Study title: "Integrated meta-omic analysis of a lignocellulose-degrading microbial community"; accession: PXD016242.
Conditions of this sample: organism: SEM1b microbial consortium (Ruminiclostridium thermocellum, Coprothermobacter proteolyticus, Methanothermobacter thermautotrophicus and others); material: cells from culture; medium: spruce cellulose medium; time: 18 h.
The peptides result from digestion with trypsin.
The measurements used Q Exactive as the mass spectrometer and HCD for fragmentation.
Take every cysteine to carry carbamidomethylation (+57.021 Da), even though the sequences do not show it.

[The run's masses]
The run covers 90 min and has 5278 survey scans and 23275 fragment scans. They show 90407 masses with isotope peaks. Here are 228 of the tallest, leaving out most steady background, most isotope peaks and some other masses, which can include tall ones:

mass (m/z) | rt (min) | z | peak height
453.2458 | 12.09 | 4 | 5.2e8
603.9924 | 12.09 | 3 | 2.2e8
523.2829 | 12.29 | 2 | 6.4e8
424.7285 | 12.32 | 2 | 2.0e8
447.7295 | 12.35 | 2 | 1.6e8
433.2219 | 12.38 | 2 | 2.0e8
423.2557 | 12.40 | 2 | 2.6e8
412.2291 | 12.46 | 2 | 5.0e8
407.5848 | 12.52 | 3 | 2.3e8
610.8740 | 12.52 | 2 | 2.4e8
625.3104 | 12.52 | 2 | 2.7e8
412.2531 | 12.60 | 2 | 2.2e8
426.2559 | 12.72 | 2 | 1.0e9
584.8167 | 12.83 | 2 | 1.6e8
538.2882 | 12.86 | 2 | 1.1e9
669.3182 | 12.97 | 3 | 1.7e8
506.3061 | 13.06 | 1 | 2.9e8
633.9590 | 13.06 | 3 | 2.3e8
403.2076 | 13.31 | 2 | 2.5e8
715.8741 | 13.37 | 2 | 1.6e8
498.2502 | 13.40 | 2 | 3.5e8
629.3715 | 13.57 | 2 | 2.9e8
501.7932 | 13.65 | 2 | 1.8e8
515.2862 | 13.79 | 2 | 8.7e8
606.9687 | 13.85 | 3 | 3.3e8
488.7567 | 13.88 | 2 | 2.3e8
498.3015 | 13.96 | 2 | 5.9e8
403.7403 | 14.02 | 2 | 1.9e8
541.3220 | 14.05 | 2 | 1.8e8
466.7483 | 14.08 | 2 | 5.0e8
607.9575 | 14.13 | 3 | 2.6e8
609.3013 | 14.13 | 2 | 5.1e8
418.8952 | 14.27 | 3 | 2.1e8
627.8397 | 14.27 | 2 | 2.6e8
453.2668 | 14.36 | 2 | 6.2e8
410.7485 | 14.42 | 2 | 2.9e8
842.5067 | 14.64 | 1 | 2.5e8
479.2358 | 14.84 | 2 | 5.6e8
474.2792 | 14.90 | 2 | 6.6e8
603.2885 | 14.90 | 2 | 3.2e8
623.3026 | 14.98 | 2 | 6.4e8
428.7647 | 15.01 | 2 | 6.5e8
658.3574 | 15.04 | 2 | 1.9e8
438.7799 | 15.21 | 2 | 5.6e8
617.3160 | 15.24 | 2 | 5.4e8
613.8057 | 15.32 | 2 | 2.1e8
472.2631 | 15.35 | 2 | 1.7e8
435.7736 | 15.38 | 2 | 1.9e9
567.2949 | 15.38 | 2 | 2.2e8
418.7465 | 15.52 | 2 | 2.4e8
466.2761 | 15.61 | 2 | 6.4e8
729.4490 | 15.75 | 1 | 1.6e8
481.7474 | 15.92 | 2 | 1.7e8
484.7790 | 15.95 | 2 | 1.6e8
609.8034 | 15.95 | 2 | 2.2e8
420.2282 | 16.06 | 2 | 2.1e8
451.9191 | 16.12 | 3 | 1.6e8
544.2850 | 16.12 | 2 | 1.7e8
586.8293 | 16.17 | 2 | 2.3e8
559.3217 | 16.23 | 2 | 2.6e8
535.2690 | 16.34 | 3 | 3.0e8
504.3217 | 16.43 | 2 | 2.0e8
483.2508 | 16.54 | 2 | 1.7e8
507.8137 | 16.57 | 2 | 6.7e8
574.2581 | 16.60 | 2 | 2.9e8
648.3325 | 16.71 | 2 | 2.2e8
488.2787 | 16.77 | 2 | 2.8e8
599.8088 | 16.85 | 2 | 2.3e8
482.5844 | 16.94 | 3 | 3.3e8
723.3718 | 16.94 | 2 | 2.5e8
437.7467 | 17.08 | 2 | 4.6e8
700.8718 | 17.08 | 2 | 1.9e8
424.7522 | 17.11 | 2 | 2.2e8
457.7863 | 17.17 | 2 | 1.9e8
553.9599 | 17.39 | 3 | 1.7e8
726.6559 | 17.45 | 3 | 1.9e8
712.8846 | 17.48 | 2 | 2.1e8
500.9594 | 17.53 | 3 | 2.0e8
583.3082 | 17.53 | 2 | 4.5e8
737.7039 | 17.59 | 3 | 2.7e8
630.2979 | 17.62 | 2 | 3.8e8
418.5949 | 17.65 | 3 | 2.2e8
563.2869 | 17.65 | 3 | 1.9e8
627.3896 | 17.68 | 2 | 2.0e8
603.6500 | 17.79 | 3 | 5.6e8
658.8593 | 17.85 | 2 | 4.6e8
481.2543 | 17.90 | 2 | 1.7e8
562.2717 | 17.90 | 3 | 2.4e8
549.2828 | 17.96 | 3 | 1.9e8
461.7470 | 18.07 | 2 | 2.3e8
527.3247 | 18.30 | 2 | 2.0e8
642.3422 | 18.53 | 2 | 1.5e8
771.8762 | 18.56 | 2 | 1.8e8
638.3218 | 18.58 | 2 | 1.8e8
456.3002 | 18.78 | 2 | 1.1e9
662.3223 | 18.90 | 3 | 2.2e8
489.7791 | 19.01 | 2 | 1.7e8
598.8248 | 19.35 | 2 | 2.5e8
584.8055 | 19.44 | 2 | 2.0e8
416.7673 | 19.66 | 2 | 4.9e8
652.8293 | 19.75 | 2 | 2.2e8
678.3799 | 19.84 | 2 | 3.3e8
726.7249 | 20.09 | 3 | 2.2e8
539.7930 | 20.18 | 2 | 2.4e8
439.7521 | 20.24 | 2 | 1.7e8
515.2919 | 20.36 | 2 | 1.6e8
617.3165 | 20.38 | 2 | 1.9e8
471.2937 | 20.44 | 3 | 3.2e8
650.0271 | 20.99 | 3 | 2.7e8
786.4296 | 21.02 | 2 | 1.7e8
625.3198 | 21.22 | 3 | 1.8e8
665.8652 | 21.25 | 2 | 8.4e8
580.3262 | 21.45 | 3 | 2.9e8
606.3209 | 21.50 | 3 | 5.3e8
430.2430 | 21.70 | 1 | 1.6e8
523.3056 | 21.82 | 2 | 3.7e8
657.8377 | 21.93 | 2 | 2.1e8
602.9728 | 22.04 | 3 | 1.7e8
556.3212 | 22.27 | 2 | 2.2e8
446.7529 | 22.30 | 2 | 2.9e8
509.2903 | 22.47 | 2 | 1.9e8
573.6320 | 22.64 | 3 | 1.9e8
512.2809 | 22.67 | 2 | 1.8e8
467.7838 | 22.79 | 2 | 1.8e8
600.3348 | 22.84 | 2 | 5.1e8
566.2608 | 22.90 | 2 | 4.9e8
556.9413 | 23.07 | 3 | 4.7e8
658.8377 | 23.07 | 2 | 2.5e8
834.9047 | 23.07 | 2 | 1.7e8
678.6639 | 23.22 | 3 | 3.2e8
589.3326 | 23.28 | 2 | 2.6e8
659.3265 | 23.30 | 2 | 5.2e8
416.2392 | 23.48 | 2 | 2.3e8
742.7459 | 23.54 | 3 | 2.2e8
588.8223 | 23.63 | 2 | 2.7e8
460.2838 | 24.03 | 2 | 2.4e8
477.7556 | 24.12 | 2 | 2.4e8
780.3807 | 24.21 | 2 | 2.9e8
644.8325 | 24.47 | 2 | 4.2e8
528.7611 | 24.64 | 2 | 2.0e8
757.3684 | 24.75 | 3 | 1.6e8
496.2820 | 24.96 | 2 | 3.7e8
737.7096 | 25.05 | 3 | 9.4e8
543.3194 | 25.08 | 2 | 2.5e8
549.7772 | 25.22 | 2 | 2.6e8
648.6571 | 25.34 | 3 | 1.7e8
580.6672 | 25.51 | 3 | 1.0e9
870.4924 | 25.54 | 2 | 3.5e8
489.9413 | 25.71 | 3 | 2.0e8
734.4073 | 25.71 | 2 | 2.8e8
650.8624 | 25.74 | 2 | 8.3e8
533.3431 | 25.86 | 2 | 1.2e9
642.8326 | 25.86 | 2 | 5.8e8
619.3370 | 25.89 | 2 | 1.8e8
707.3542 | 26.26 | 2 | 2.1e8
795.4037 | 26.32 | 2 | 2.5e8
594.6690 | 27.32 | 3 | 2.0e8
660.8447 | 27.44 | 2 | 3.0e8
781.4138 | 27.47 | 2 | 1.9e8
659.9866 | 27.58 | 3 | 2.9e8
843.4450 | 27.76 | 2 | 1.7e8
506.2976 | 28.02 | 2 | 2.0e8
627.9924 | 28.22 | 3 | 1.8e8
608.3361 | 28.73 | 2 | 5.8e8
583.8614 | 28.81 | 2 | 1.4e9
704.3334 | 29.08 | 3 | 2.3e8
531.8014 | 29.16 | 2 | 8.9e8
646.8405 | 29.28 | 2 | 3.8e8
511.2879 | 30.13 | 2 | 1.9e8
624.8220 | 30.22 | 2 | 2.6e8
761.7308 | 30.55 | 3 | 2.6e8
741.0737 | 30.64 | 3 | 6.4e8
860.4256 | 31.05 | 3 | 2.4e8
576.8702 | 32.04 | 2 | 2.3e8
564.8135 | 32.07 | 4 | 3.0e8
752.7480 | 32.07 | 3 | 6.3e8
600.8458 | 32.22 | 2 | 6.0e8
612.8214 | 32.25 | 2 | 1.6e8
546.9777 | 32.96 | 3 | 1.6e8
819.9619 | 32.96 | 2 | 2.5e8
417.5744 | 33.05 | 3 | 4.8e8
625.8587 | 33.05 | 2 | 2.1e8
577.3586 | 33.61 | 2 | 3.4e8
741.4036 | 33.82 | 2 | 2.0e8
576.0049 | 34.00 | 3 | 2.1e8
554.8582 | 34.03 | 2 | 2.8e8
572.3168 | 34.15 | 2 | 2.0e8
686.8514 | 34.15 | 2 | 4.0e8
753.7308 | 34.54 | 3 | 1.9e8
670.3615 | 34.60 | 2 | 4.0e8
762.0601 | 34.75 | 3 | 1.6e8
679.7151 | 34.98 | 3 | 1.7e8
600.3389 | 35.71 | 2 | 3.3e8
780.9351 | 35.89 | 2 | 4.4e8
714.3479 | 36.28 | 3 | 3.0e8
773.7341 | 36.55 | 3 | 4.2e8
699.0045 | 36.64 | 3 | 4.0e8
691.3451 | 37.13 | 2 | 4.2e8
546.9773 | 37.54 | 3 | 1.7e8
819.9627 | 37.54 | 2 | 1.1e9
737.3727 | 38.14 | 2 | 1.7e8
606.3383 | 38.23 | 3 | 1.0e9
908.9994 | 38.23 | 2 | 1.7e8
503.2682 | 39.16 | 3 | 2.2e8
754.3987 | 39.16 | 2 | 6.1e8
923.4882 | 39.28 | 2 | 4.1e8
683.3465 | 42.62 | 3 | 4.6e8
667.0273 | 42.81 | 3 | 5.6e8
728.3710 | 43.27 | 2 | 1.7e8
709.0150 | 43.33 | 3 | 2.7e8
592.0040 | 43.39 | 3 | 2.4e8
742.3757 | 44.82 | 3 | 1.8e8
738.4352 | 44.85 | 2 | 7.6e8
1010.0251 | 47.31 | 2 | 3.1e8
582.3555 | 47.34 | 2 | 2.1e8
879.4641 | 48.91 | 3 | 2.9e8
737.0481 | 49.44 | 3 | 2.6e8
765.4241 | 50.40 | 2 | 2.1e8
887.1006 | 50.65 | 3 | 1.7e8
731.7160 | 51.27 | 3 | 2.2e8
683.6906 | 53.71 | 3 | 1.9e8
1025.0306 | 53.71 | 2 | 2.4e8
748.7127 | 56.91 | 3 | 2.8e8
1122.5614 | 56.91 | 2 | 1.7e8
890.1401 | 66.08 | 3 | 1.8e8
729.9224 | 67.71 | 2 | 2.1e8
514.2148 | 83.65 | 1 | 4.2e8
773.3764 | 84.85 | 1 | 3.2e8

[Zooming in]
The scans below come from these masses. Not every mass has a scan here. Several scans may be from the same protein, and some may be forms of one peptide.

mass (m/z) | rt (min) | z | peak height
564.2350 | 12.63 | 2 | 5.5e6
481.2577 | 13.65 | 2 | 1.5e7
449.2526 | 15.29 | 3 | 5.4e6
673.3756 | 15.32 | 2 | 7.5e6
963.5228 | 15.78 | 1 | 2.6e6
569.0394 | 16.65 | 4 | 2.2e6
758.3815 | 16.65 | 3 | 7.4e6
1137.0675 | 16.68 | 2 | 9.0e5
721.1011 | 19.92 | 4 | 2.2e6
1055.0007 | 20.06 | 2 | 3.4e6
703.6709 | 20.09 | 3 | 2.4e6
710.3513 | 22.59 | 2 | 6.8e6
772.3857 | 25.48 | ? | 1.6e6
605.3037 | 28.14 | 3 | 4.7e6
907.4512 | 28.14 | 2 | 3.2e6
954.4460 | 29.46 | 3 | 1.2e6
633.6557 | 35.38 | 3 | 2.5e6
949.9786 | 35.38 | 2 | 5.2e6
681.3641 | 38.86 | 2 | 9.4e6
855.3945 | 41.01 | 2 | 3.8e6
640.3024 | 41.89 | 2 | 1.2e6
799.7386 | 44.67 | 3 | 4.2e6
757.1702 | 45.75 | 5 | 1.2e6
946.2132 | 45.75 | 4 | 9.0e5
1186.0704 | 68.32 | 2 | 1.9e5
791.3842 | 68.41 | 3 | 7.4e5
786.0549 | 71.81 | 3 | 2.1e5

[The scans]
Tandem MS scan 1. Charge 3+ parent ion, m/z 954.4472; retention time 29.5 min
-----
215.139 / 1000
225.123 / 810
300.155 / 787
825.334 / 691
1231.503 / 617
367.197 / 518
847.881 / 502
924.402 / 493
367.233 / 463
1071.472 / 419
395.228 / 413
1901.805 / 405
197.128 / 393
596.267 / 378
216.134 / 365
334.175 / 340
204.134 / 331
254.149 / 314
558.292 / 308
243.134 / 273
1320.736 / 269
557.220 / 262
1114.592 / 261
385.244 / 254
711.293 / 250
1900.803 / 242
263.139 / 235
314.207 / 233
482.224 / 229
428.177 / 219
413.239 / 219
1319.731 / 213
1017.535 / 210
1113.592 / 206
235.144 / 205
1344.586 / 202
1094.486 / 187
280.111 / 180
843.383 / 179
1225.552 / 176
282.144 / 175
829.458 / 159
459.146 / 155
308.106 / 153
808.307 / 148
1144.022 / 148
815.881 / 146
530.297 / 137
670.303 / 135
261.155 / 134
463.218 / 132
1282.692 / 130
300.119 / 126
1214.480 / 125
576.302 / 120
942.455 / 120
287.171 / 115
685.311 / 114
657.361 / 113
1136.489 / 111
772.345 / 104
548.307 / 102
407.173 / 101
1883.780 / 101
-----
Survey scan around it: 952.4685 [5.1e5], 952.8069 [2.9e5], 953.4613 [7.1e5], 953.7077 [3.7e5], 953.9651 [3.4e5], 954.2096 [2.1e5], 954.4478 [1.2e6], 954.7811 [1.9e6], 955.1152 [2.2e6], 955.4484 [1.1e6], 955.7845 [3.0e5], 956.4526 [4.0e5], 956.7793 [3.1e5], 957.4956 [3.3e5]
Potential peptides:
1) ELGLYVASKPDSQEICFVNDNDYGK: confident, 99%
Source protein: tRNA-specific 2-thiouridylase MnmA (mnmA, A3DDC8, Acetivibrio thermocellus)
Fragment annotation:
204.134	y2
367.197	y3
482.224	y4
596.267	y5
711.293	y6
825.334	y7
924.402	y8
1071.472	y9
1231.503	y10
1344.586	y11
1900.803	y16
243.134	b2
300.155	b3
413.239	b4
576.302	b5
808.307	y7-NH3
1214.480	y10-NH3
1883.780	y16-NH3
225.123	b2-H2O
282.144	b3-H2O
395.228	b4-H2O
558.292	b5-H2O
657.361	b6-H2O
215.139	a2
385.244	a4
548.307	a5
216.134	int. SK
235.144	int. YV-CO
263.139	int. YV
280.111	int. CF-CO
287.171	int. ASK
300.119	int. PDS
308.106	int. CF
334.175	int. GLY
407.173	int. CFV
428.177	int. PDSQ
459.146	int. NDND
557.220	int. PDSQE
670.303	int. PDSQEI
1901.805	y16 13C

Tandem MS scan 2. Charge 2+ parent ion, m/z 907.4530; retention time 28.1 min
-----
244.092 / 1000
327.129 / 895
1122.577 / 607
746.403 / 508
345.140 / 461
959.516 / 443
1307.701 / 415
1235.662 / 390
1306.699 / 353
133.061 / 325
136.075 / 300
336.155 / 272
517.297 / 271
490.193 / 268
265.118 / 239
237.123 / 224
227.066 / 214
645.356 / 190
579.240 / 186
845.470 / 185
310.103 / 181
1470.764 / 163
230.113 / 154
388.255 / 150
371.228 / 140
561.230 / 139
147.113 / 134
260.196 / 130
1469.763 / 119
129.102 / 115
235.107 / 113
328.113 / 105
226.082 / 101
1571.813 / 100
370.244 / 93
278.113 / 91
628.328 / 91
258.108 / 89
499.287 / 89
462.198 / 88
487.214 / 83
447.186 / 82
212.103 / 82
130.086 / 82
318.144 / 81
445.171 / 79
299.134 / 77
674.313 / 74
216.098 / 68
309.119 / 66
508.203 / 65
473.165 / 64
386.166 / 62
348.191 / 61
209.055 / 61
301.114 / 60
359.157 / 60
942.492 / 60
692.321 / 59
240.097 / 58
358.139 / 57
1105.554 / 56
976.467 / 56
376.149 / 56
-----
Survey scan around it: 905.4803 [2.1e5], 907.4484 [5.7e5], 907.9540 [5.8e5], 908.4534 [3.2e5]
Potential peptides:
1) DQTYALYNVTQEQLK: confident, 99%
Source protein: tRNA-specific 2-thiouridylase MnmA (mnmA, A3DDC8, Acetivibrio thermocellus)
Fragment annotation:
147.113	y1
260.196	y2
388.255	y3
517.297	y4
645.356	y5
746.403	y6
845.470	y7
959.516	y8
1122.577	y9
1235.662	y10
1306.699	y11
1469.763	y12
244.092	b2
345.140	b3
508.203	b4
579.240	b5
692.321	b6
129.102	y1-H2O
130.086	y1-NH3
370.244	y3-H2O
371.228	y3-NH3
499.287	y4-H2O
628.328	y5-NH3
942.492	y8-NH3
1105.554	y9-NH3
226.082	b2-H2O
227.066	b2-NH3
327.129	b3-H2O
328.113	b3-NH3
490.193	b4-H2O
561.230	b5-H2O
674.313	b6-H2O
216.098	a2
212.103	int. QT-H2O
230.113	int. QT
235.107	int. YA
237.123	int. TY-CO
240.097	int. QE-H2O
258.108	int. QE
265.118	int. TY
278.113	int. YN
318.144	int. TYA-H2O
336.155	int. TYA
348.191	int. YAL
359.157	int. TQE
386.166	int. QEQ
487.214	int. TQEQ
136.075	Imm-Y
1307.701	y11 13C
1470.764	y12 13C

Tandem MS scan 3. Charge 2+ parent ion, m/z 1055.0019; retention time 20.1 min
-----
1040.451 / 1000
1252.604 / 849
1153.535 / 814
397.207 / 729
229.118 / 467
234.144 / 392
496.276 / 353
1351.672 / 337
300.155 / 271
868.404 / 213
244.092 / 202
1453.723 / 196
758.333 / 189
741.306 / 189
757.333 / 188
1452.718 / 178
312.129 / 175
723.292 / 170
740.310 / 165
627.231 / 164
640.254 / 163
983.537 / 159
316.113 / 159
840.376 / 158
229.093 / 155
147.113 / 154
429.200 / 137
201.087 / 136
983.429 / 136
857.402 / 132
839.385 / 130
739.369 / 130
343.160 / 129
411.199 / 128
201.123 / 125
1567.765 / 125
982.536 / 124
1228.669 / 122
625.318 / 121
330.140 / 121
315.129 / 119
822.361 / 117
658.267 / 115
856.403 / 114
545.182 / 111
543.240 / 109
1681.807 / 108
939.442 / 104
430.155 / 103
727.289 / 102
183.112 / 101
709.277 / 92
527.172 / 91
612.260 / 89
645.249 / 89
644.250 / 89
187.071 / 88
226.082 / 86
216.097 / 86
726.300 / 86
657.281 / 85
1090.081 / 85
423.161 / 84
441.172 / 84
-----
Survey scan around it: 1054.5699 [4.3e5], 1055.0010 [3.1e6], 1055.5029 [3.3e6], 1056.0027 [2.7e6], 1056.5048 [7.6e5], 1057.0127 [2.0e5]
Potential peptides:
1) IDAENNTVVLGDENEVYSK: confident, 99%
Source protein: tRNA-specific 2-thiouridylase MnmA (mnmA, A3DDC8, Acetivibrio thermocellus)
Fragment annotation:
147.113	y1
234.144	y2
397.207	y3
496.276	y4
625.318	y5
868.404	y7
983.429	y8
1040.451	y9
1153.535	y10
1252.604	y11
1351.672	y12
1452.718	y13
229.118	b2
300.155	b3
429.200	b4
543.240	b5
657.281	b6
758.333	b7
857.402	b8
640.254	b6-NH3
741.306	b7-NH3
839.385	b8-H2O
840.376	b8-NH3
939.442	b9-NH3
201.123	a2
187.071	int. DA
201.087	int. AE
216.097	int. NT
226.082	int. EN-H2O
229.093	int. NN
244.092	int. EN
312.129	int. NNT-H2O
315.129	int. AEN
316.113	int. DAE
330.140	int. NNT
343.160	int. NEV
430.155	int. DAEN
1453.723	y13 13C

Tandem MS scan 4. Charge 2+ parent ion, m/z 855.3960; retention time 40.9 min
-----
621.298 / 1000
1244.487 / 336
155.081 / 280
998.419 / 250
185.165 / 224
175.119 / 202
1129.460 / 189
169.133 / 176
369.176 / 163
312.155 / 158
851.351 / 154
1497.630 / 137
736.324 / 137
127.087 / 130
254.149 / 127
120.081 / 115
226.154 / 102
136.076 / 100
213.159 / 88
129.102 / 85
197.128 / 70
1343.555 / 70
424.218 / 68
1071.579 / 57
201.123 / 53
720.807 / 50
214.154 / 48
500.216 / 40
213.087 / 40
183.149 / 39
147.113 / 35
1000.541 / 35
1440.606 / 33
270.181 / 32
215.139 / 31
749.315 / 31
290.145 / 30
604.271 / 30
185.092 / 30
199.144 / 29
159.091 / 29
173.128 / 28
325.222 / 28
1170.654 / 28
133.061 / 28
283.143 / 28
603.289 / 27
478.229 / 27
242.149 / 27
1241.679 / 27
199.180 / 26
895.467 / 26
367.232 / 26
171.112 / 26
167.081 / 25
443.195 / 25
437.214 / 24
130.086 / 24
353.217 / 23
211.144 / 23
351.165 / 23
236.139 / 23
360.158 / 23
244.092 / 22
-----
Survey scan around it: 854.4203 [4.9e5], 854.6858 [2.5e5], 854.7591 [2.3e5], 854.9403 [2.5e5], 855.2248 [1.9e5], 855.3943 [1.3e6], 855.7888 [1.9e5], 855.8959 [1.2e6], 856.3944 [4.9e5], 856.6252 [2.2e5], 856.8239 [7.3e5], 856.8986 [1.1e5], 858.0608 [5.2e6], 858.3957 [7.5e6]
Potential peptides:
1) LVGPVDMFDDPSFDR: confident, 99%
Source protein: Fructose-1,6-bisphosphate aldolase/phosphatase (fbp, O27721, Methanothermobacter thermautotrophicus)
Fragment annotation:
175.119	y1
290.145	y2
437.214	y3
621.298	y5
736.324	y6
851.351	y7
998.419	y8
1129.460	y9
1244.487	y10
1343.555	y11
1440.606	y12
720.807	y12++
1497.630	y13
749.315	y13++
213.159	b2
270.181	b3
367.232	b4
603.289	y5-H2O
604.271	y5-NH3
185.165	a2
127.087	int. GP-CO
155.081	int. GP
167.081	int. PS-H2O
169.133	int. PV-CO
185.092	int. PS
197.128	int. PV
213.087	int. DP
254.149	int. VGP
312.155	int. PVD
353.217	int. VGPV
369.176	int. GPVD
443.195	int. PVDM
120.081	Imm-F

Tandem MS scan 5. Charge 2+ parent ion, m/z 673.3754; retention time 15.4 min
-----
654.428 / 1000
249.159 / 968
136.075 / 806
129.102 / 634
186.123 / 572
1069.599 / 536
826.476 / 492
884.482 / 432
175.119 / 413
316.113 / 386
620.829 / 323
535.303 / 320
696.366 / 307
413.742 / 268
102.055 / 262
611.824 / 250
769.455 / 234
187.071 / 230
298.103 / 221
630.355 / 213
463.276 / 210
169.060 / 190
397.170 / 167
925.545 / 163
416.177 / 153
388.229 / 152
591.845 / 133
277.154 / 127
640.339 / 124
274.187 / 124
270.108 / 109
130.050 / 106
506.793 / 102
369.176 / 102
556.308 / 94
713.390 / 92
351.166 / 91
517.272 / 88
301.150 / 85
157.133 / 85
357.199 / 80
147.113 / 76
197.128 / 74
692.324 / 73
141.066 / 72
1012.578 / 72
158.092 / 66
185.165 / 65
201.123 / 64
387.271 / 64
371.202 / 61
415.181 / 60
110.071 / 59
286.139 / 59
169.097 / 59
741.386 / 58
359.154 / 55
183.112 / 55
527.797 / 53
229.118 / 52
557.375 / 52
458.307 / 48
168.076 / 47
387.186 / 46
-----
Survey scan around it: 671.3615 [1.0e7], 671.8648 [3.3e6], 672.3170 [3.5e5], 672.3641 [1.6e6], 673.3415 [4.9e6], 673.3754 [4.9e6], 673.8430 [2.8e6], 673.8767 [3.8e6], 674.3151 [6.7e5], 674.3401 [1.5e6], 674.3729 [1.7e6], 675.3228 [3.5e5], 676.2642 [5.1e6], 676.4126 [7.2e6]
Potential peptides:
1) YIGKDDPVAIVR: confident, 99%
Source protein: Fructose-1,6-bisphosphate aldolase/phosphatase (fbp, O27721, Methanothermobacter thermautotrophicus)
Fragment annotation:
175.119	y1
274.187	y2
387.271	y3
458.307	y4
557.375	y5
654.428	y6
769.455	y7
884.482	y8
1012.578	y9
506.793	y9++
1069.599	y10
535.303	y10++
591.845	y11++
277.154	b2
692.324	b6
158.092	y1-NH3
249.159	a2
186.123	int. GK
197.128	int. PV
301.150	int. GKD
359.154	int. KDD
416.177	int. GKDD
136.075	Imm-Y

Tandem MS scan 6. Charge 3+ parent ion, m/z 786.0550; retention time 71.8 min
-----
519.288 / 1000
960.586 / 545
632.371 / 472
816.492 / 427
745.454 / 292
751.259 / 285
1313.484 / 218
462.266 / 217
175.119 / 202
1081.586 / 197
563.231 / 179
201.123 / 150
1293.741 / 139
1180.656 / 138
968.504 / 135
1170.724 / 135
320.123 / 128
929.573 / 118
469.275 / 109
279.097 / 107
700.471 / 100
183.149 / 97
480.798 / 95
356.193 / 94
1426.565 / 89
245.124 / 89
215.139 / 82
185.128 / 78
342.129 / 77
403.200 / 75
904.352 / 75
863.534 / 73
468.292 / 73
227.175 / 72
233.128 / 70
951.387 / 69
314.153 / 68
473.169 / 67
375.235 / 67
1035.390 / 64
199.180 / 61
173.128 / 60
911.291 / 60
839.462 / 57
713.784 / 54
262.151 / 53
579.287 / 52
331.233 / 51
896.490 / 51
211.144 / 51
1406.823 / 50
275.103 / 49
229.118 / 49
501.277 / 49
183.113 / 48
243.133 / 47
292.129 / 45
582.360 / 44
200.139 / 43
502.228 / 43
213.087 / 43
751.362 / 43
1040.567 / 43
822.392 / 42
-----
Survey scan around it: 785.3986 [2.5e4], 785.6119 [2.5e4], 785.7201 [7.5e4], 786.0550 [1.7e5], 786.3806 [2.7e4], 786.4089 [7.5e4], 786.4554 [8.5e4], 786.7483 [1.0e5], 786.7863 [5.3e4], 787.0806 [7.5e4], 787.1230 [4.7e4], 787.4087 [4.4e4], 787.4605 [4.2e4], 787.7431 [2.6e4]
Potential peptides:
1) VTMACPDEMYDLLALLGSISR with an M+1 precursor: confident, 99%
Source protein: Fructose-1,6-bisphosphate aldolase/phosphatase (fbp, O27721, Methanothermobacter thermautotrophicus)
Fragment annotation:
175.119	y1
262.151	y2
375.235	y3
462.266	y4
519.288	y5
632.371	y6
745.454	y7
816.492	y8
929.573	y9
201.123	b2
403.200	b4
563.231	b5
904.352	b8
1035.390	b9
1313.484	b11
1426.565	b12
245.124	y2-NH3
501.277	y5-H2O
183.113	b2-H2O
314.153	b3-H2O
173.128	a2
185.128	int. LA
199.180	int. LL-CO
213.087	int. PD
227.175	int. LL
229.118	int. DL
279.097	int. YD
342.129	int. PDE
473.169	int. PDEM
751.259	int. PDEMYD

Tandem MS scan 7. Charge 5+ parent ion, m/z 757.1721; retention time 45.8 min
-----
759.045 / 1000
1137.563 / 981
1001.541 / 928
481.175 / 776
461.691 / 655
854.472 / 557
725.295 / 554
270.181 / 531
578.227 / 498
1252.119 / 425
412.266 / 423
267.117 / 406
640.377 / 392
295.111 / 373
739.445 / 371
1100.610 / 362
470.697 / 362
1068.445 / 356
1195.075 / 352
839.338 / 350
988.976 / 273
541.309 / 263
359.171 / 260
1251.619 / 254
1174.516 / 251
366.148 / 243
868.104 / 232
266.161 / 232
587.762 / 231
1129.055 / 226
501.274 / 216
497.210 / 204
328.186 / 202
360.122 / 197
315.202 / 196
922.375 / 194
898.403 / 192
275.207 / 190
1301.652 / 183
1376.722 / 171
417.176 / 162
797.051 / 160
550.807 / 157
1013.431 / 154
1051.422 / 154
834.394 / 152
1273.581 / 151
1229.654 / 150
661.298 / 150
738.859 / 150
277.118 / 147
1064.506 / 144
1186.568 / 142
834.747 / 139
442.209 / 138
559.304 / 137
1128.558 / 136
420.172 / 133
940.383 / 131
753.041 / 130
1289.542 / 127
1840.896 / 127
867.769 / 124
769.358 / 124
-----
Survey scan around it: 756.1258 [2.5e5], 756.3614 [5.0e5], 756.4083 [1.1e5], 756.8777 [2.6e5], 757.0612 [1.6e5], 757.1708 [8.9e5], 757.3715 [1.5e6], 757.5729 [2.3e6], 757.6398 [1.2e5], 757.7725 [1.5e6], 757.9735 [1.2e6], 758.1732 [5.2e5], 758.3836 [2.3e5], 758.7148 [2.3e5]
Potential peptides:
1) M[+15.9949]FADPFNTAGLVIDPSLHNGYEFEVFDVVEHKK: confident, 99%
Source protein: Fructose-1,6-bisphosphate aldolase/phosphatase (fbp, O27721, Methanothermobacter thermautotrophicus)
Fragment annotation:
275.207	y2
412.266	y3
541.309	y4
640.377	y5
739.445	y6
854.472	y7
1001.541	y8
501.274	y8++
1100.610	y9
550.807	y9++
1229.654	y10
1376.722	y11
988.976	y16++
1137.563	y19++
1195.075	y20++
797.051	y20+++
1251.619	y21++
834.747	y21+++
867.769	y22+++
295.111	b2
366.148	b3
481.175	b4
578.227	b5
725.295	b6
839.338	b7
940.383	b8
1068.445	b10
1128.558	y19-H2O++
1129.055	y19-NH3++
1186.568	y20-NH3++
417.176	b4-CH4SO
661.298	b6-CH4SO
922.375	b8-H2O
1051.422	b10-NH3
267.117	a2
266.161	int. HK
270.181	int. GLV
277.118	int. EF
328.186	int. VID
359.171	int. PFN
868.104	y22+++ 13C
1252.119	y21++ 13C

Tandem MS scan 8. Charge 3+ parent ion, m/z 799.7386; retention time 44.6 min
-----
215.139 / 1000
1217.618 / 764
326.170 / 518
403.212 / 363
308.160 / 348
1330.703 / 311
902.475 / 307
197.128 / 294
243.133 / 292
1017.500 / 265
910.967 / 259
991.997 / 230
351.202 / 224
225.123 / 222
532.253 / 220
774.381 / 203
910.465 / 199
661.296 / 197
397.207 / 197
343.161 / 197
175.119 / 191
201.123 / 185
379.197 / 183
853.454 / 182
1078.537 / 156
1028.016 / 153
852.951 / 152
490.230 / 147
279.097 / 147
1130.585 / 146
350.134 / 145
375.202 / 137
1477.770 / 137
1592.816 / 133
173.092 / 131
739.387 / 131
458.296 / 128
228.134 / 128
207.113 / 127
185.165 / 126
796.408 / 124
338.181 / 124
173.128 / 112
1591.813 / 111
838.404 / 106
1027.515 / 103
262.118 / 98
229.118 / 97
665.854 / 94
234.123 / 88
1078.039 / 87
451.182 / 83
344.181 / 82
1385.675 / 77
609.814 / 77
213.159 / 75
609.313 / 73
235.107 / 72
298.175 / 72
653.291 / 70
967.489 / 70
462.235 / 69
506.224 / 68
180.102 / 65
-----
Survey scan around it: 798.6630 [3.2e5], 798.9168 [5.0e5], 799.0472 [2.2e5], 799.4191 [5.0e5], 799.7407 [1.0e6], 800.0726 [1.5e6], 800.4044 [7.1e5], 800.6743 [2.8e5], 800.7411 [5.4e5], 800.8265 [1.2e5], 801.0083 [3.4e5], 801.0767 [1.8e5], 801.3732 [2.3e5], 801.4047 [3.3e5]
Potential peptides:
1) ELTAYDLNFISIDKLEEPMR: confident, 99%
Source protein: tRNA-specific 2-thiouridylase MnmA (mnmA, A3DDC8, Acetivibrio thermocellus)
Fragment annotation:
175.119	y1
403.212	y3
532.253	y4
661.296	y5
774.381	y6
902.475	y7
1017.500	y8
1130.585	y9
1217.618	y10
609.313	y10++
1330.703	y11
665.854	y11++
1477.770	y12
739.387	y12++
1591.813	y13
796.408	y13++
852.951	y14++
910.465	y15++
991.997	y16++
1027.515	y17++
1078.039	y18++
243.133	b2
344.181	b3
225.123	b2-H2O
326.170	b3-H2O
397.207	b4-H2O
215.139	a2
173.092	int. TA
173.128	int. IS-CO
201.123	int. IS
207.113	int. AY-CO
228.134	int. LN
229.118	int. DL
234.123	int. NF-CO
235.107	int. AY
262.118	int. NF
279.097	int. YD
343.161	int. DLN
350.134	int. AYD
375.202	int. LNF
451.182	int. TAYD
462.235	int. NFIS
490.230	int. DLNF
506.224	int. YDLN
609.814	y10++ 13C
853.454	y14++ 13C
910.967	y15++ 13C
1028.016	y17++ 13C
1078.537	y18++ 13C
1592.816	y13 13C

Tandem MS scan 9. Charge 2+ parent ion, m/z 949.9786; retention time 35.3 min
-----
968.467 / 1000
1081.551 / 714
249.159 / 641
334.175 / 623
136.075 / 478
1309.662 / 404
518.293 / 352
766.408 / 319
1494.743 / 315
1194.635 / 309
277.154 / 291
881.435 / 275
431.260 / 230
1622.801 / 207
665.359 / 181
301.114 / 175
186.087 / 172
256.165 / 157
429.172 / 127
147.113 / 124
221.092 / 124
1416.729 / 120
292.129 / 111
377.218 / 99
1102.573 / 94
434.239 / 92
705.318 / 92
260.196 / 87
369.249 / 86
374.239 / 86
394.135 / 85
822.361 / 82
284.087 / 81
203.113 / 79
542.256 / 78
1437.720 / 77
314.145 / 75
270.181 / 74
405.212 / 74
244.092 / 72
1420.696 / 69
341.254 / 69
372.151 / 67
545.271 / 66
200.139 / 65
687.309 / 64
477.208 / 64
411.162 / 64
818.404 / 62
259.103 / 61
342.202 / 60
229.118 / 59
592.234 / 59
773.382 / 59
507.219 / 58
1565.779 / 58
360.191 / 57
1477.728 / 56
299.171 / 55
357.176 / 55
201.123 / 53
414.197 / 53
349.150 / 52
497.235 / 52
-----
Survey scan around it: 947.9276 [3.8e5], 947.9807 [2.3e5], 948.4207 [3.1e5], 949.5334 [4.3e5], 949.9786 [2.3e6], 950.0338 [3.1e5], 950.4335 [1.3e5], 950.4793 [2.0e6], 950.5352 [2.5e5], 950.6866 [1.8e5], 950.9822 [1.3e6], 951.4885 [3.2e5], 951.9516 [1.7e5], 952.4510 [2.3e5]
Potential peptides:
1) LYGAGQDLLSDTFSGNIK: confident, 99%
Source protein: Fructose-1,6-bisphosphate aldolase/phosphatase (fbp, O27721, Methanothermobacter thermautotrophicus)
Fragment annotation:
147.113	y1
260.196	y2
374.239	y3
431.260	y4
518.293	y5
665.359	y6
766.408	y7
881.435	y8
968.467	y9
1081.551	y10
1194.635	y11
1309.662	y12
1437.720	y13
1494.743	y14
1565.779	y15
1622.801	y16
277.154	b2
334.175	b3
405.212	b4
705.318	b7
818.404	b8
1420.696	y13-NH3
1477.728	y14-NH3
687.309	b7-H2O
249.159	a2
377.218	a4
186.087	int. GQ
201.123	int. LS
221.092	int. YG
229.118	int. DL
244.092	int. QD
259.103	int. SGN
292.129	int. YGA
301.114	int. GQD
314.145	int. GAGQ
342.202	int. DLL
349.150	int. YGAG
357.176	int. QDL
372.151	int. AGQD
414.197	int. GQDL
136.075	Imm-Y
Probable co-eluting peptide: VGVIIGSGIGGIQTLEEQK, charge 2, m/z 949.53; its peaks: b3 256.165, b4 369.249, y10 1102.573, y14 1416.729

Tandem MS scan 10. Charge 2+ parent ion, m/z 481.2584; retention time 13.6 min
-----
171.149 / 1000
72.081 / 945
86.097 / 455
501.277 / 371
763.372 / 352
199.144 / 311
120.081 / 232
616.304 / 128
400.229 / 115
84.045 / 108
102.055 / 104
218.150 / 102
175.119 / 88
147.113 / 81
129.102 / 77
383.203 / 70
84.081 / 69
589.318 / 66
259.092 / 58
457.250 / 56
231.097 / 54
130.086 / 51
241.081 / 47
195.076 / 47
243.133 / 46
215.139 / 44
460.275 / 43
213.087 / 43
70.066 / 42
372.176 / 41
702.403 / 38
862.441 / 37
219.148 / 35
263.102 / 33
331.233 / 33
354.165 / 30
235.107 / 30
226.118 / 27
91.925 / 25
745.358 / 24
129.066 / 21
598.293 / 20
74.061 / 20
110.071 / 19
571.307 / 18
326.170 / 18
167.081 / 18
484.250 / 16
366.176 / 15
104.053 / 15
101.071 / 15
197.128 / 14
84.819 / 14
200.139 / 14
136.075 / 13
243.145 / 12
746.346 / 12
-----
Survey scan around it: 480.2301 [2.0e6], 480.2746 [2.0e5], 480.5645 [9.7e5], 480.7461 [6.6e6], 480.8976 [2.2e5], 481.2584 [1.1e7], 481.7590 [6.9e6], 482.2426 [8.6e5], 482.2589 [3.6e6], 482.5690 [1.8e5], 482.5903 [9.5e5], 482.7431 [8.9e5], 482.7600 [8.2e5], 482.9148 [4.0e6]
Potential peptides:
1) VVFDTPQR: confident, 99%
Source protein: tRNA-specific 2-thiouridylase MnmA (mnmA, A3DDC8, Acetivibrio thermocellus)
Fragment annotation:
175.119	y1
400.229	y3
501.277	y4
616.304	y5
763.372	y6
862.441	y7
199.144	b2
383.203	y3-NH3
484.250	y4-NH3
598.293	y5-H2O
745.358	y6-H2O
746.346	y6-NH3
171.149	a2
226.118	int. PQ
235.107	int. FD-CO
263.102	int. FD
70.066	Imm-P
72.081	Imm-V
74.061	Imm-T
84.045	Imm-Q-NH3
101.071	Imm-Q
120.081	Imm-F

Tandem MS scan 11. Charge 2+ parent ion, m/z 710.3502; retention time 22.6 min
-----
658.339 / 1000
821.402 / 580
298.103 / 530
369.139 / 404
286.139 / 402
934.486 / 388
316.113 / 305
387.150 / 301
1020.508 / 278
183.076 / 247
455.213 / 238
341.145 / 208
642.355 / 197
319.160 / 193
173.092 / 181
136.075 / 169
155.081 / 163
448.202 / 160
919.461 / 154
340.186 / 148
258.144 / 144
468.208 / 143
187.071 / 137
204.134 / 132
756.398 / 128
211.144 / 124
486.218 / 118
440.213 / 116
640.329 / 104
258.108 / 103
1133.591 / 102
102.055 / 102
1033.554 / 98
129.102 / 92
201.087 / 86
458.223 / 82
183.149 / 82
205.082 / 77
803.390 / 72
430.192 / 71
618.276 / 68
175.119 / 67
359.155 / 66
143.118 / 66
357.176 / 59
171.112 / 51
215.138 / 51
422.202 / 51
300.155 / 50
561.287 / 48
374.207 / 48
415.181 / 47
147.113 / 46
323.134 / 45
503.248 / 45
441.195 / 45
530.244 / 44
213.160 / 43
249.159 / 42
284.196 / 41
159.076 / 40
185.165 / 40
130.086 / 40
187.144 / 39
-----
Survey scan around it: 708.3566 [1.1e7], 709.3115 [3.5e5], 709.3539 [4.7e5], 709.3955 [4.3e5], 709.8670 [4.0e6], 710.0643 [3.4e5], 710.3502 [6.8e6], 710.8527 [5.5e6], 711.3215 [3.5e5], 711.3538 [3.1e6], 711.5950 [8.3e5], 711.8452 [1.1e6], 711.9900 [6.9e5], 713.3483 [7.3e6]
Potential peptides:
1) EADAVIYPLEDGK: confident, 99%
Source protein: tRNA-specific 2-thiouridylase MnmA (mnmA, A3DDC8, Acetivibrio thermocellus)
Fragment annotation:
147.113	y1
204.134	y2
319.160	y3
448.202	y4
561.287	y5
658.339	y6
821.402	y7
934.486	y8
1033.554	y9
201.087	b2
316.113	b3
387.150	b4
486.218	b5
129.102	y1-H2O
130.086	y1-NH3
430.192	y4-H2O
640.329	y6-H2O
803.390	y7-H2O
183.076	b2-H2O
298.103	b3-H2O
369.139	b4-H2O
468.208	b5-H2O
102.055	a1
173.092	a2
359.155	a4
458.223	a5
143.118	int. AV-CO
159.076	int. AD-CO
171.112	int. AV
183.149	int. PL-CO
185.165	int. VI-CO
187.071	int. AD
211.144	int. PL
213.160	int. VI
258.108	int. ADA
284.196	int. AVI
340.186	int. PLE
357.176	int. ADAV
374.207	int. IYP
415.181	int. LEDG
455.213	int. PLED
503.248	int. YPLE
136.075	Imm-Y
Probable co-eluting peptide: DGIITYNPEIQR, charge 2, m/z 709.87; its peaks: y1 175.119, b3 286.139, y5 642.355, y6 756.398, y7 919.461, y8 1020.508, y9 1133.591

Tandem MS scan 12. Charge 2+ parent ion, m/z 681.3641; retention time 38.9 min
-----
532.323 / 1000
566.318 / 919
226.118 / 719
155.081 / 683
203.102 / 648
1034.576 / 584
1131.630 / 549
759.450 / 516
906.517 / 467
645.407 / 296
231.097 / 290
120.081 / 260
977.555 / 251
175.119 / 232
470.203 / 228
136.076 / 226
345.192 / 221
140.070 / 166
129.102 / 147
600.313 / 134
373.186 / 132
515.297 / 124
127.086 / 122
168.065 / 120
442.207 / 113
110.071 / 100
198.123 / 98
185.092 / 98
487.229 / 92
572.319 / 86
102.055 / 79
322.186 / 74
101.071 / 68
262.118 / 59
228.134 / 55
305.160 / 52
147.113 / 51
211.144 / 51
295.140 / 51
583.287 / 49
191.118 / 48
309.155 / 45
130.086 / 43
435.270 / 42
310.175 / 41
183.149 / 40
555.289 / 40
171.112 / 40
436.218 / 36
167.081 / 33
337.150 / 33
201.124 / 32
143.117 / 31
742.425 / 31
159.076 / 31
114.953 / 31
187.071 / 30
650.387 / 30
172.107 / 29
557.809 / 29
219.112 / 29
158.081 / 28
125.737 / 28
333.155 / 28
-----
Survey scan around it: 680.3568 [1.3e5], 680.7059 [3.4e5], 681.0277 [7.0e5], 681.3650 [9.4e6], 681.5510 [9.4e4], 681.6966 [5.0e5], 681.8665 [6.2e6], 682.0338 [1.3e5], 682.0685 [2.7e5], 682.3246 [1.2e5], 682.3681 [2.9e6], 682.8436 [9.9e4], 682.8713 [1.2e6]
Potential peptides:
1) TEPGAFNLPLFR: confident, 99%
Source protein: Fructose-1,6-bisphosphate aldolase/phosphatase (fbp, O27721, Methanothermobacter thermautotrophicus)
Fragment annotation:
175.119	y1
322.186	y2
435.270	y3
532.323	y4
645.407	y5
759.450	y6
906.517	y7
977.555	y8
1034.576	y9
1131.630	y10
566.318	y10++
231.097	b2
305.160	y2-NH3
515.297	y4-NH3
742.425	y6-NH3
557.809	y10-NH3++
203.102	a2
127.086	int. PG-CO
155.081	int. PG
183.149	int. LP-CO
191.118	int. AF-CO
211.144	int. LP
219.112	int. AF
226.118	int. PGA
228.134	int. NL
262.118	int. FN
333.155	int. AFN
373.186	int. PGAF
487.229	int. PGAFN
600.313	int. PGAFNL
102.055	Imm-E
120.081	Imm-F

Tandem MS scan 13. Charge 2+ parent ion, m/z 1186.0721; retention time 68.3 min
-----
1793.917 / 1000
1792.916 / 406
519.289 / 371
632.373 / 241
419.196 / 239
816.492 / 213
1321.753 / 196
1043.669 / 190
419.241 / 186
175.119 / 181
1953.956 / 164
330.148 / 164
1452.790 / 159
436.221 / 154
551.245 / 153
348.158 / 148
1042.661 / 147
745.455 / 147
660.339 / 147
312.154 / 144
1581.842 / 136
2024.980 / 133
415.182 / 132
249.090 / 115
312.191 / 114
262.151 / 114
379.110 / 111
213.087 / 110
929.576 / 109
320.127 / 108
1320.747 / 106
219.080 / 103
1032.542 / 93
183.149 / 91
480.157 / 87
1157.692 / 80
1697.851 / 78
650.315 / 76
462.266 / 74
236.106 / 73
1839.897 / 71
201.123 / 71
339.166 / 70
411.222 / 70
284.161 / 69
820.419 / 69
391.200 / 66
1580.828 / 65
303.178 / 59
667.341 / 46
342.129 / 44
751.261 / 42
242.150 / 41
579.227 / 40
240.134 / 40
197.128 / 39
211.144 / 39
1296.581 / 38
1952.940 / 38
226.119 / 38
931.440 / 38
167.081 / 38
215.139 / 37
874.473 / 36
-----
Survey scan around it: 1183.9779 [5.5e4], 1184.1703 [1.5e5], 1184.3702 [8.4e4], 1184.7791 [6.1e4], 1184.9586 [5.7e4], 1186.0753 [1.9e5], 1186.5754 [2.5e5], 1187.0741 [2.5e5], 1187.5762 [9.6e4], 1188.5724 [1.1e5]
Potential peptides:
1) VTM[+15.9949]ACPDEMYDLLALLGSISR: confident, 99%
Source protein: Fructose-1,6-bisphosphate aldolase/phosphatase (fbp, O27721, Methanothermobacter thermautotrophicus)
Fragment annotation:
175.119	y1
262.151	y2
462.266	y4
519.289	y5
632.373	y6
745.455	y7
816.492	y8
929.576	y9
1042.661	y10
1157.692	y11
1320.747	y12
1580.828	y14
1792.916	y16
1952.940	y17
201.123	b2
348.158	b3
419.196	b4
579.227	b5
284.161	b3-CH4SO
330.148	b3-H2O
391.200	a4
320.127	int. TM[+15.9949]A
342.129	int. PDE
379.110	int. M[+15.9949]AC
480.157	int. TM[+15.9949]AC
751.261	int. PDEMYD
1043.669	y10 13C

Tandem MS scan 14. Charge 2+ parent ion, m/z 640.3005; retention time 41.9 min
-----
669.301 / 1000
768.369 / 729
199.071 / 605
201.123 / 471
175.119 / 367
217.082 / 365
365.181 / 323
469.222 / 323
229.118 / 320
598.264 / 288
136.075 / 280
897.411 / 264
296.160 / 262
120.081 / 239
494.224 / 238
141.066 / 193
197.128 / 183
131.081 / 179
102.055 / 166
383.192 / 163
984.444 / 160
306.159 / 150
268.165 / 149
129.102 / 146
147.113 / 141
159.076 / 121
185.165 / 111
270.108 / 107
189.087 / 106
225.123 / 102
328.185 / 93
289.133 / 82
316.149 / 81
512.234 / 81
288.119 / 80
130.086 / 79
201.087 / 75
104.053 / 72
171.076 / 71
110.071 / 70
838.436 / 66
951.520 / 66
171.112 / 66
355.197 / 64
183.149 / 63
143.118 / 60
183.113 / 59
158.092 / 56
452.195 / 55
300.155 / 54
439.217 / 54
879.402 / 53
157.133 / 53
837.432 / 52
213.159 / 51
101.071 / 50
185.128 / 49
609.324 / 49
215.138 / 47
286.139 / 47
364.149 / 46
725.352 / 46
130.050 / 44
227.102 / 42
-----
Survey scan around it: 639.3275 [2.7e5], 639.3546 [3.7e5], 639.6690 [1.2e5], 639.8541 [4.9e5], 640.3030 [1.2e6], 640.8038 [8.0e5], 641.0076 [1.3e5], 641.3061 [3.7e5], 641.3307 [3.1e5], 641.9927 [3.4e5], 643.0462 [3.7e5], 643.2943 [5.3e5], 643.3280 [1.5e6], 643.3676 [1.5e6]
Potential peptides:
1) [-17.0265]-QLASEVAEYMR: confident, 99%
Source protein: Fructose-1,6-bisphosphate aldolase/phosphatase (fbp, O27721, Methanothermobacter thermautotrophicus)
Fragment annotation:
175.119	y1
306.159	y2
469.222	y3
598.264	y4
669.301	y5
768.369	y6
897.411	y7
984.444	y8
225.123	b2
296.160	b3
383.192	b4
512.234	b5
158.092	y1-NH3
289.133	y2-NH3
452.195	y3-NH3
879.402	y7-H2O
365.181	b4-H2O
494.224	b5-H2O
197.128	a2
268.165	a3
355.197	a4
131.081	int. AS-CO
141.066	int. AS-H2O
143.118	int. VA-CO
157.133	int. LA-CO
159.076	int. AS
171.112	int. VA
185.128	int. LA
189.087	int. SE-CO
199.071	int. SE-H2O
201.087	int. AE
201.123	int. EV-CO
217.082	int. SE
229.118	int. EV
270.108	int. ASE-H2O
288.119	int. ASE
300.155	int. EVA
316.149	int. SEV
364.149	int. AEY
101.071	Imm-Q
102.055	Imm-E
104.053	Imm-M
136.075	Imm-Y

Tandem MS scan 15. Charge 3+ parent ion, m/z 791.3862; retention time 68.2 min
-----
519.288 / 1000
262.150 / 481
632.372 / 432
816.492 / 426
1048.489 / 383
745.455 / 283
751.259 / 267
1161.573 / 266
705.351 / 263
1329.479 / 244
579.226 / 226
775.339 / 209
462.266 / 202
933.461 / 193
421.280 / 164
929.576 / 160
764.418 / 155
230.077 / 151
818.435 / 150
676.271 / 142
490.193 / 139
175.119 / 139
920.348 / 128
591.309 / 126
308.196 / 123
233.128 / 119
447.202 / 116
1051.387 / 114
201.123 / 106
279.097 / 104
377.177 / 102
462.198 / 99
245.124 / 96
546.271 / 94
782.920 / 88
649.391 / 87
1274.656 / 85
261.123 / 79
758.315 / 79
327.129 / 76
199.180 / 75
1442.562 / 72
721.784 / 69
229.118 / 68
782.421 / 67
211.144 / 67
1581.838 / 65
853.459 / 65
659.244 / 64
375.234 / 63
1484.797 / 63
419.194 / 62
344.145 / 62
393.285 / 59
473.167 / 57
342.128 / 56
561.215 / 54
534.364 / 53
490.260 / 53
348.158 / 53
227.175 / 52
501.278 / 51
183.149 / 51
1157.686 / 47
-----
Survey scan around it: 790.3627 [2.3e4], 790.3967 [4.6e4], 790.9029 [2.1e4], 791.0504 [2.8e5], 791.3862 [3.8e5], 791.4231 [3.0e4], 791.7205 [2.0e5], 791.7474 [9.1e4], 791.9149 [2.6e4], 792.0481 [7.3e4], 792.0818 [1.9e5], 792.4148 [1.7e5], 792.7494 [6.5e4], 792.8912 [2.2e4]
Potential peptides:
1) VTM[+15.9949]ACPDEMYDLLALLGSISR with an M+1 precursor: confident, 99%
Source protein: Fructose-1,6-bisphosphate aldolase/phosphatase (fbp, O27721, Methanothermobacter thermautotrophicus)
Fragment annotation:
175.119	y1
262.150	y2
375.234	y3
462.266	y4
519.288	y5
632.372	y6
745.455	y7
816.492	y8
929.576	y9
1157.686	y11
201.123	b2
348.158	b3
419.194	b4
579.226	b5
920.348	b8
1051.387	b9
1329.479	b11
1442.562	b12
245.124	y2-NH3
501.278	y5-H2O
561.215	b5-H2O
199.180	int. LL-CO
227.175	int. LL
229.118	int. DL
279.097	int. YD
342.128	int. PDE
473.167	int. PDEM
751.259	int. PDEMYD

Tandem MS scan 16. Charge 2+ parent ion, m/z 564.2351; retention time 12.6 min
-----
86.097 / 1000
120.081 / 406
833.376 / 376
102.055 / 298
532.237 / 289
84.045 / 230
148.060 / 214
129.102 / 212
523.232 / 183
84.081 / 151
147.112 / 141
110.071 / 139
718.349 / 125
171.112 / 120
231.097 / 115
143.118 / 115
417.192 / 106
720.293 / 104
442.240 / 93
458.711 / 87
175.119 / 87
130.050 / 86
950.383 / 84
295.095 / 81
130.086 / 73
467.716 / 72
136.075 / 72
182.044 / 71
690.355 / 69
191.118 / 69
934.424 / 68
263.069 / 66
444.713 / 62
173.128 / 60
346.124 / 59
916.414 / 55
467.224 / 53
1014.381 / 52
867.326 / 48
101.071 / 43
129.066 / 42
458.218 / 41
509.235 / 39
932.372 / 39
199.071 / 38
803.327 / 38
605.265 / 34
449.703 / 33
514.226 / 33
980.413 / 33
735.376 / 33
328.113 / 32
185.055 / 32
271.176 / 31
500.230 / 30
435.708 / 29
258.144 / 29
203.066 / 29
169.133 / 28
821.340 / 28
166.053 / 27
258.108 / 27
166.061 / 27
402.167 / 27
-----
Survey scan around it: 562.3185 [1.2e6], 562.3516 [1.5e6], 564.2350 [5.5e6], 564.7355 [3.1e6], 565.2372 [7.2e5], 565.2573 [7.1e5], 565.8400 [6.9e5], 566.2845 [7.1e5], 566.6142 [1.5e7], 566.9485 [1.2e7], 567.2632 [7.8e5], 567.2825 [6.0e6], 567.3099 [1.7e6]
Potential peptides:
1) LGDRFEDM[+15.9949]E: confident, 99%
Source protein: Fructose-1,6-bisphosphate aldolase/phosphatase (fbp, O27721, Methanothermobacter thermautotrophicus)
Fragment annotation:
148.060	y1
295.095	y2
1014.381	y8
171.112	b2
442.240	b4
718.349	b6
833.376	b7
417.192	b7++
980.413	b8
130.050	y1-H2O
231.097	y2-CH4SO
346.124	y3-CH4SO
950.383	y8-CH4SO
916.414	b8-CH4SO
143.118	a2
258.144	a3
690.355	a6
532.237	precursor-CH4SO++
263.069	int. DM[+15.9949]
84.045	Imm-E-H2O
86.097	Imm-L/I
102.055	Imm-E
120.081	Imm-F

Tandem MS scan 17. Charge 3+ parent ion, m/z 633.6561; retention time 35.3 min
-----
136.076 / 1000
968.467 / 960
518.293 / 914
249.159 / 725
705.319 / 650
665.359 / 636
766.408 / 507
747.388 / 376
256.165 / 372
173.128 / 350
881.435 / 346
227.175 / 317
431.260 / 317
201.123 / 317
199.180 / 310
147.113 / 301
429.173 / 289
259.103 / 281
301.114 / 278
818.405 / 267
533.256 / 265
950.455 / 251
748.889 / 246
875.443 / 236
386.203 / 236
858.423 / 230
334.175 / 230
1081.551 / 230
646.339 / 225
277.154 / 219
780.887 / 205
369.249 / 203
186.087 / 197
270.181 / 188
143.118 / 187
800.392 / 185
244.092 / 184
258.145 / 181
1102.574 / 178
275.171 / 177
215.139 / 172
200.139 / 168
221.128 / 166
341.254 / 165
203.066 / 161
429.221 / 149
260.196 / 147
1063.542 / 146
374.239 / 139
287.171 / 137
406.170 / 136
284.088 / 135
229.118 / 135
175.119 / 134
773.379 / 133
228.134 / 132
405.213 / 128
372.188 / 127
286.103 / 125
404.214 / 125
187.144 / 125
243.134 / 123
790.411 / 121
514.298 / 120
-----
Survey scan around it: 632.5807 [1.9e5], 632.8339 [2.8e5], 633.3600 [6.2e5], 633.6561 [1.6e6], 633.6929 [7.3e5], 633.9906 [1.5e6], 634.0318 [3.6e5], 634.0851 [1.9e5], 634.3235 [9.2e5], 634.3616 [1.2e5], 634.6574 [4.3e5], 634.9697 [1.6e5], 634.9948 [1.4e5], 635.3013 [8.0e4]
The same neutral mass as scan 9, in a different charge state and at about the same time. Shared peaks include scan 9's y3, y4, y5, y6, y7, y8, y9 and y10.
Potential peptides:
1) LYGAGQDLLSDTFSGNIK: confident, 99%
Source protein: Fructose-1,6-bisphosphate aldolase/phosphatase (fbp, O27721, Methanothermobacter thermautotrophicus)
Fragment annotation:
147.113	y1
260.196	y2
374.239	y3
431.260	y4
518.293	y5
665.359	y6
766.408	y7
881.435	y8
968.467	y9
1081.551	y10
277.154	b2
334.175	b3
405.213	b4
705.319	b7
818.405	b8
950.455	y9-H2O
1063.542	y10-H2O
800.392	b8-H2O
249.159	a2
790.411	a8
173.128	int. LS-CO
186.087	int. GQ
199.180	int. LL-CO
200.139	int. NI-CO
201.123	int. LS
203.066	int. SD
227.175	int. LL
228.134	int. NI
229.118	int. DL
244.092	int. QD
259.103	int. SGN
301.114	int. GQD
372.188	int. SGNI
406.170	int. FSGN
136.076	Imm-Y
Probable co-eluting peptide: VGVIIGSGIGGIQTLEEQK, charge 3, m/z 633.36; its peaks: b3 256.165, y2 275.171, b4 369.249, y3 404.214, y4 533.256, y5 646.339, y6 747.388, y7 875.443, y10 1102.574

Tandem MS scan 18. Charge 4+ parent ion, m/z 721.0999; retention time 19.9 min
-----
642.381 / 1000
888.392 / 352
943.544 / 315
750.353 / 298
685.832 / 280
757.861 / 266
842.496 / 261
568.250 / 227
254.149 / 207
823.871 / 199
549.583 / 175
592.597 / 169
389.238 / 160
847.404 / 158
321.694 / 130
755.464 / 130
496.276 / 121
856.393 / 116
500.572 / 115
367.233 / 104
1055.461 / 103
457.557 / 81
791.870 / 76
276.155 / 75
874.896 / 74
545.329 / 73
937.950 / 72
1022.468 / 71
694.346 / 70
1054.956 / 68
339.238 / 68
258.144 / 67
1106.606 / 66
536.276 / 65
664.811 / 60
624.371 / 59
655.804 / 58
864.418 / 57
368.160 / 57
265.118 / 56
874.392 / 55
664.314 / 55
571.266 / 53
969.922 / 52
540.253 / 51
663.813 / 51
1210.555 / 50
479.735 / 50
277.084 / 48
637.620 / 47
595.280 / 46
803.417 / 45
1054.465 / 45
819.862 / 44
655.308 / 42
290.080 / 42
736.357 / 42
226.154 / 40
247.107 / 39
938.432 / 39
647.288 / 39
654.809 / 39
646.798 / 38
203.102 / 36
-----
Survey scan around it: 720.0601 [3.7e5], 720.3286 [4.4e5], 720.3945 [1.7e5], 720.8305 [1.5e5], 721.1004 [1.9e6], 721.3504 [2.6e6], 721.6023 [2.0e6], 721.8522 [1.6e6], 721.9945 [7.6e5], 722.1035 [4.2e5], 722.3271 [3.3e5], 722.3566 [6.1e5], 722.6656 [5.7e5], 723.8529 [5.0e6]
Potential peptides:
1) HGPFEPHRLPSDEM[+15.9949]EYTSLPGVLEK: confident, 99%
Source protein: Fructose-1,6-bisphosphate aldolase/phosphatase (fbp, O27721, Methanothermobacter thermautotrophicus)
Fragment annotation:
276.155	y2
389.238	y3
545.329	y5
642.381	y6
321.694	y6++
755.464	y7
842.496	y8
943.544	y9
1106.606	y10
568.250	b5
479.735	b8++
536.276	b9++
685.832	b12++
457.557	b12+++
750.353	b13++
500.572	b13+++
823.871	b14++
549.583	b14+++
888.392	b15++
592.597	b15+++
969.922	b16++
258.144	y2-H2O
624.371	y6-H2O
647.288	b6-H2O
1054.956	b18-H2O++
540.253	a5
247.107	int. YT-H2O
254.149	int. PGV
265.118	int. YT
277.084	int. EM[+15.9949]
367.233	int. LPGV
496.276	int. PGVLE
1055.461	b18-H2O++ 13C

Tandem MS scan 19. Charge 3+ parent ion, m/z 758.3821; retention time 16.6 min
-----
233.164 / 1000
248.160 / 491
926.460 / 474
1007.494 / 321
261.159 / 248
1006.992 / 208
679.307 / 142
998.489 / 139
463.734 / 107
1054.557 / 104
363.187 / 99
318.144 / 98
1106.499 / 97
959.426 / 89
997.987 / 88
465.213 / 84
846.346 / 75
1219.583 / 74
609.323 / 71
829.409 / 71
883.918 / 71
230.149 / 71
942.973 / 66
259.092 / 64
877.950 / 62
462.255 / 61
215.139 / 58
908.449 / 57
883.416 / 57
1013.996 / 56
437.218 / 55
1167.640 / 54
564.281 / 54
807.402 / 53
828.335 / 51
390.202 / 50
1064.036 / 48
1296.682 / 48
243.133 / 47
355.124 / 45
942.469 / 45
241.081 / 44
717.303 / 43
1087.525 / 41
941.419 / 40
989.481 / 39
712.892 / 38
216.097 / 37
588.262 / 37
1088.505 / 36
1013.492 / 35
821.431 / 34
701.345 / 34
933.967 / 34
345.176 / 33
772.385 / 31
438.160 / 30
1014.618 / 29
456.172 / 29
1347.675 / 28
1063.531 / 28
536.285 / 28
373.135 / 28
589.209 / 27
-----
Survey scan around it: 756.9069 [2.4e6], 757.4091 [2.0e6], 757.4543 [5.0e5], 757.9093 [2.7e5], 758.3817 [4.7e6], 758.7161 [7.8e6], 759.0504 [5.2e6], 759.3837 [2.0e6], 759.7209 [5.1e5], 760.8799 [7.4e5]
Potential peptides:
1) FIEENTDKEIKPGYFVDTK: confident, 99%
Source protein: tRNA-specific 2-thiouridylase MnmA (mnmA, A3DDC8, Acetivibrio thermocellus)
Fragment annotation:
248.160	y2
363.187	y3
462.255	y4
609.323	y5
772.385	y6
829.409	y7
926.460	y8
463.734	y8++
1054.557	y9
1167.640	y10
1296.682	y11
712.892	y12++
877.950	y15++
942.469	y16++
1006.992	y17++
1063.531	y18++
261.159	b2
390.202	b3
1106.499	b9
1219.583	b10
1347.675	b11
1013.492	b17++
230.149	y2-H2O
345.176	y3-H2O
908.449	y8-H2O
933.967	y16-NH3++
997.987	y17-H2O++
998.489	y17-NH3++
717.303	b6-NH3
233.164	a2
215.139	int. IE-CO
216.097	int. NT
241.081	int. EE-H2O
243.133	int. IE
259.092	int. EE
318.144	int. PGY
355.124	int. EEN-H2O
373.135	int. EEN
465.213	int. PGYF
564.281	int. PGYFV
679.307	int. PGYFVD
942.973	y16++ 13C
1007.494	y17++ 13C
1013.996	b17++ 13C
1064.036	y18++ 13C

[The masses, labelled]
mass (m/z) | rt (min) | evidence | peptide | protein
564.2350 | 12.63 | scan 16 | LGDRFEDM[+15.9949]E | fbp
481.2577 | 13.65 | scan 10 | VVFDTPQR | mnmA
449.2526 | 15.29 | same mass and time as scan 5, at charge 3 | YIGKDDPVAIVR | fbp
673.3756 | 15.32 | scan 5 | YIGKDDPVAIVR | fbp
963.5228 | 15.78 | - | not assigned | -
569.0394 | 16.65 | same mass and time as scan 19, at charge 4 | FIEENTDKEIKPGYFVDTK | mnmA
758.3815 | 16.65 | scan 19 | FIEENTDKEIKPGYFVDTK | mnmA
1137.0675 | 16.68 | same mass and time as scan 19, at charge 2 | FIEENTDKEIKPGYFVDTK | mnmA
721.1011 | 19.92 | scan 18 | HGPFEPHRLPSDEM[+15.9949]EYTSLPGVLEK | fbp
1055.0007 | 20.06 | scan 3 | IDAENNTVVLGDENEVYSK | mnmA
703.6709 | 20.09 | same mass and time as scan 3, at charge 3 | IDAENNTVVLGDENEVYSK | mnmA
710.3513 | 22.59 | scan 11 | EADAVIYPLEDGK | mnmA
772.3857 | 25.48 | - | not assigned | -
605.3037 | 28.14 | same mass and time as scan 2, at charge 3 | DQTYALYNVTQEQLK | mnmA
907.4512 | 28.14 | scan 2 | DQTYALYNVTQEQLK | mnmA
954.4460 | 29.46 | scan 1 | ELGLYVASKPDSQEICFVNDNDYGK | mnmA
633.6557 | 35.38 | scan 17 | LYGAGQDLLSDTFSGNIK | fbp
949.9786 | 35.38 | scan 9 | LYGAGQDLLSDTFSGNIK | fbp
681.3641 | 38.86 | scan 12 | TEPGAFNLPLFR | fbp
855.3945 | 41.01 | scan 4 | LVGPVDMFDDPSFDR | fbp
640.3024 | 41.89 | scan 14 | [-17.0265]-QLASEVAEYMR | fbp
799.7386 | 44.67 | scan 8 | ELTAYDLNFISIDKLEEPMR | mnmA
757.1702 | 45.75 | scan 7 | M[+15.9949]FADPFNTAGLVIDPSLHNGYEFEVFDVVEHKK | fbp
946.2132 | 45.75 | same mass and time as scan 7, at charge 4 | M[+15.9949]FADPFNTAGLVIDPSLHNGYEFEVFDVVEHKK | fbp
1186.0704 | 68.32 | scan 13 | VTM[+15.9949]ACPDEMYDLLALLGSISR | fbp
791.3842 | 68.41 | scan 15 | VTM[+15.9949]ACPDEMYDLLALLGSISR with an M+1 precursor | fbp
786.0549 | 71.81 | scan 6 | VTMACPDEMYDLLALLGSISR with an M+1 precursor | fbp

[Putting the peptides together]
- Scans 1, 2, 3, 8, 10, 11 and 19: 7 peptides of tRNA-specific 2-thiouridylase MnmA (mnmA, A3DDC8, Acetivibrio thermocellus). These scans cover residues 154-168, 188-231, 265-303, 314-326 and 329-336 of its 359 residues.
- Scans 4, 5, 6, 7, 9, 12, 13, 14, 15, 16, 17 and 18: 9 peptides of Fructose-1,6-bisphosphate aldolase/phosphatase (fbp, O27721, Methanothermobacter thermautotrophicus). These scans cover residues 89-106, 133-198, 228-239, 303-317, 320-330 and 332-365 of its 365 residues.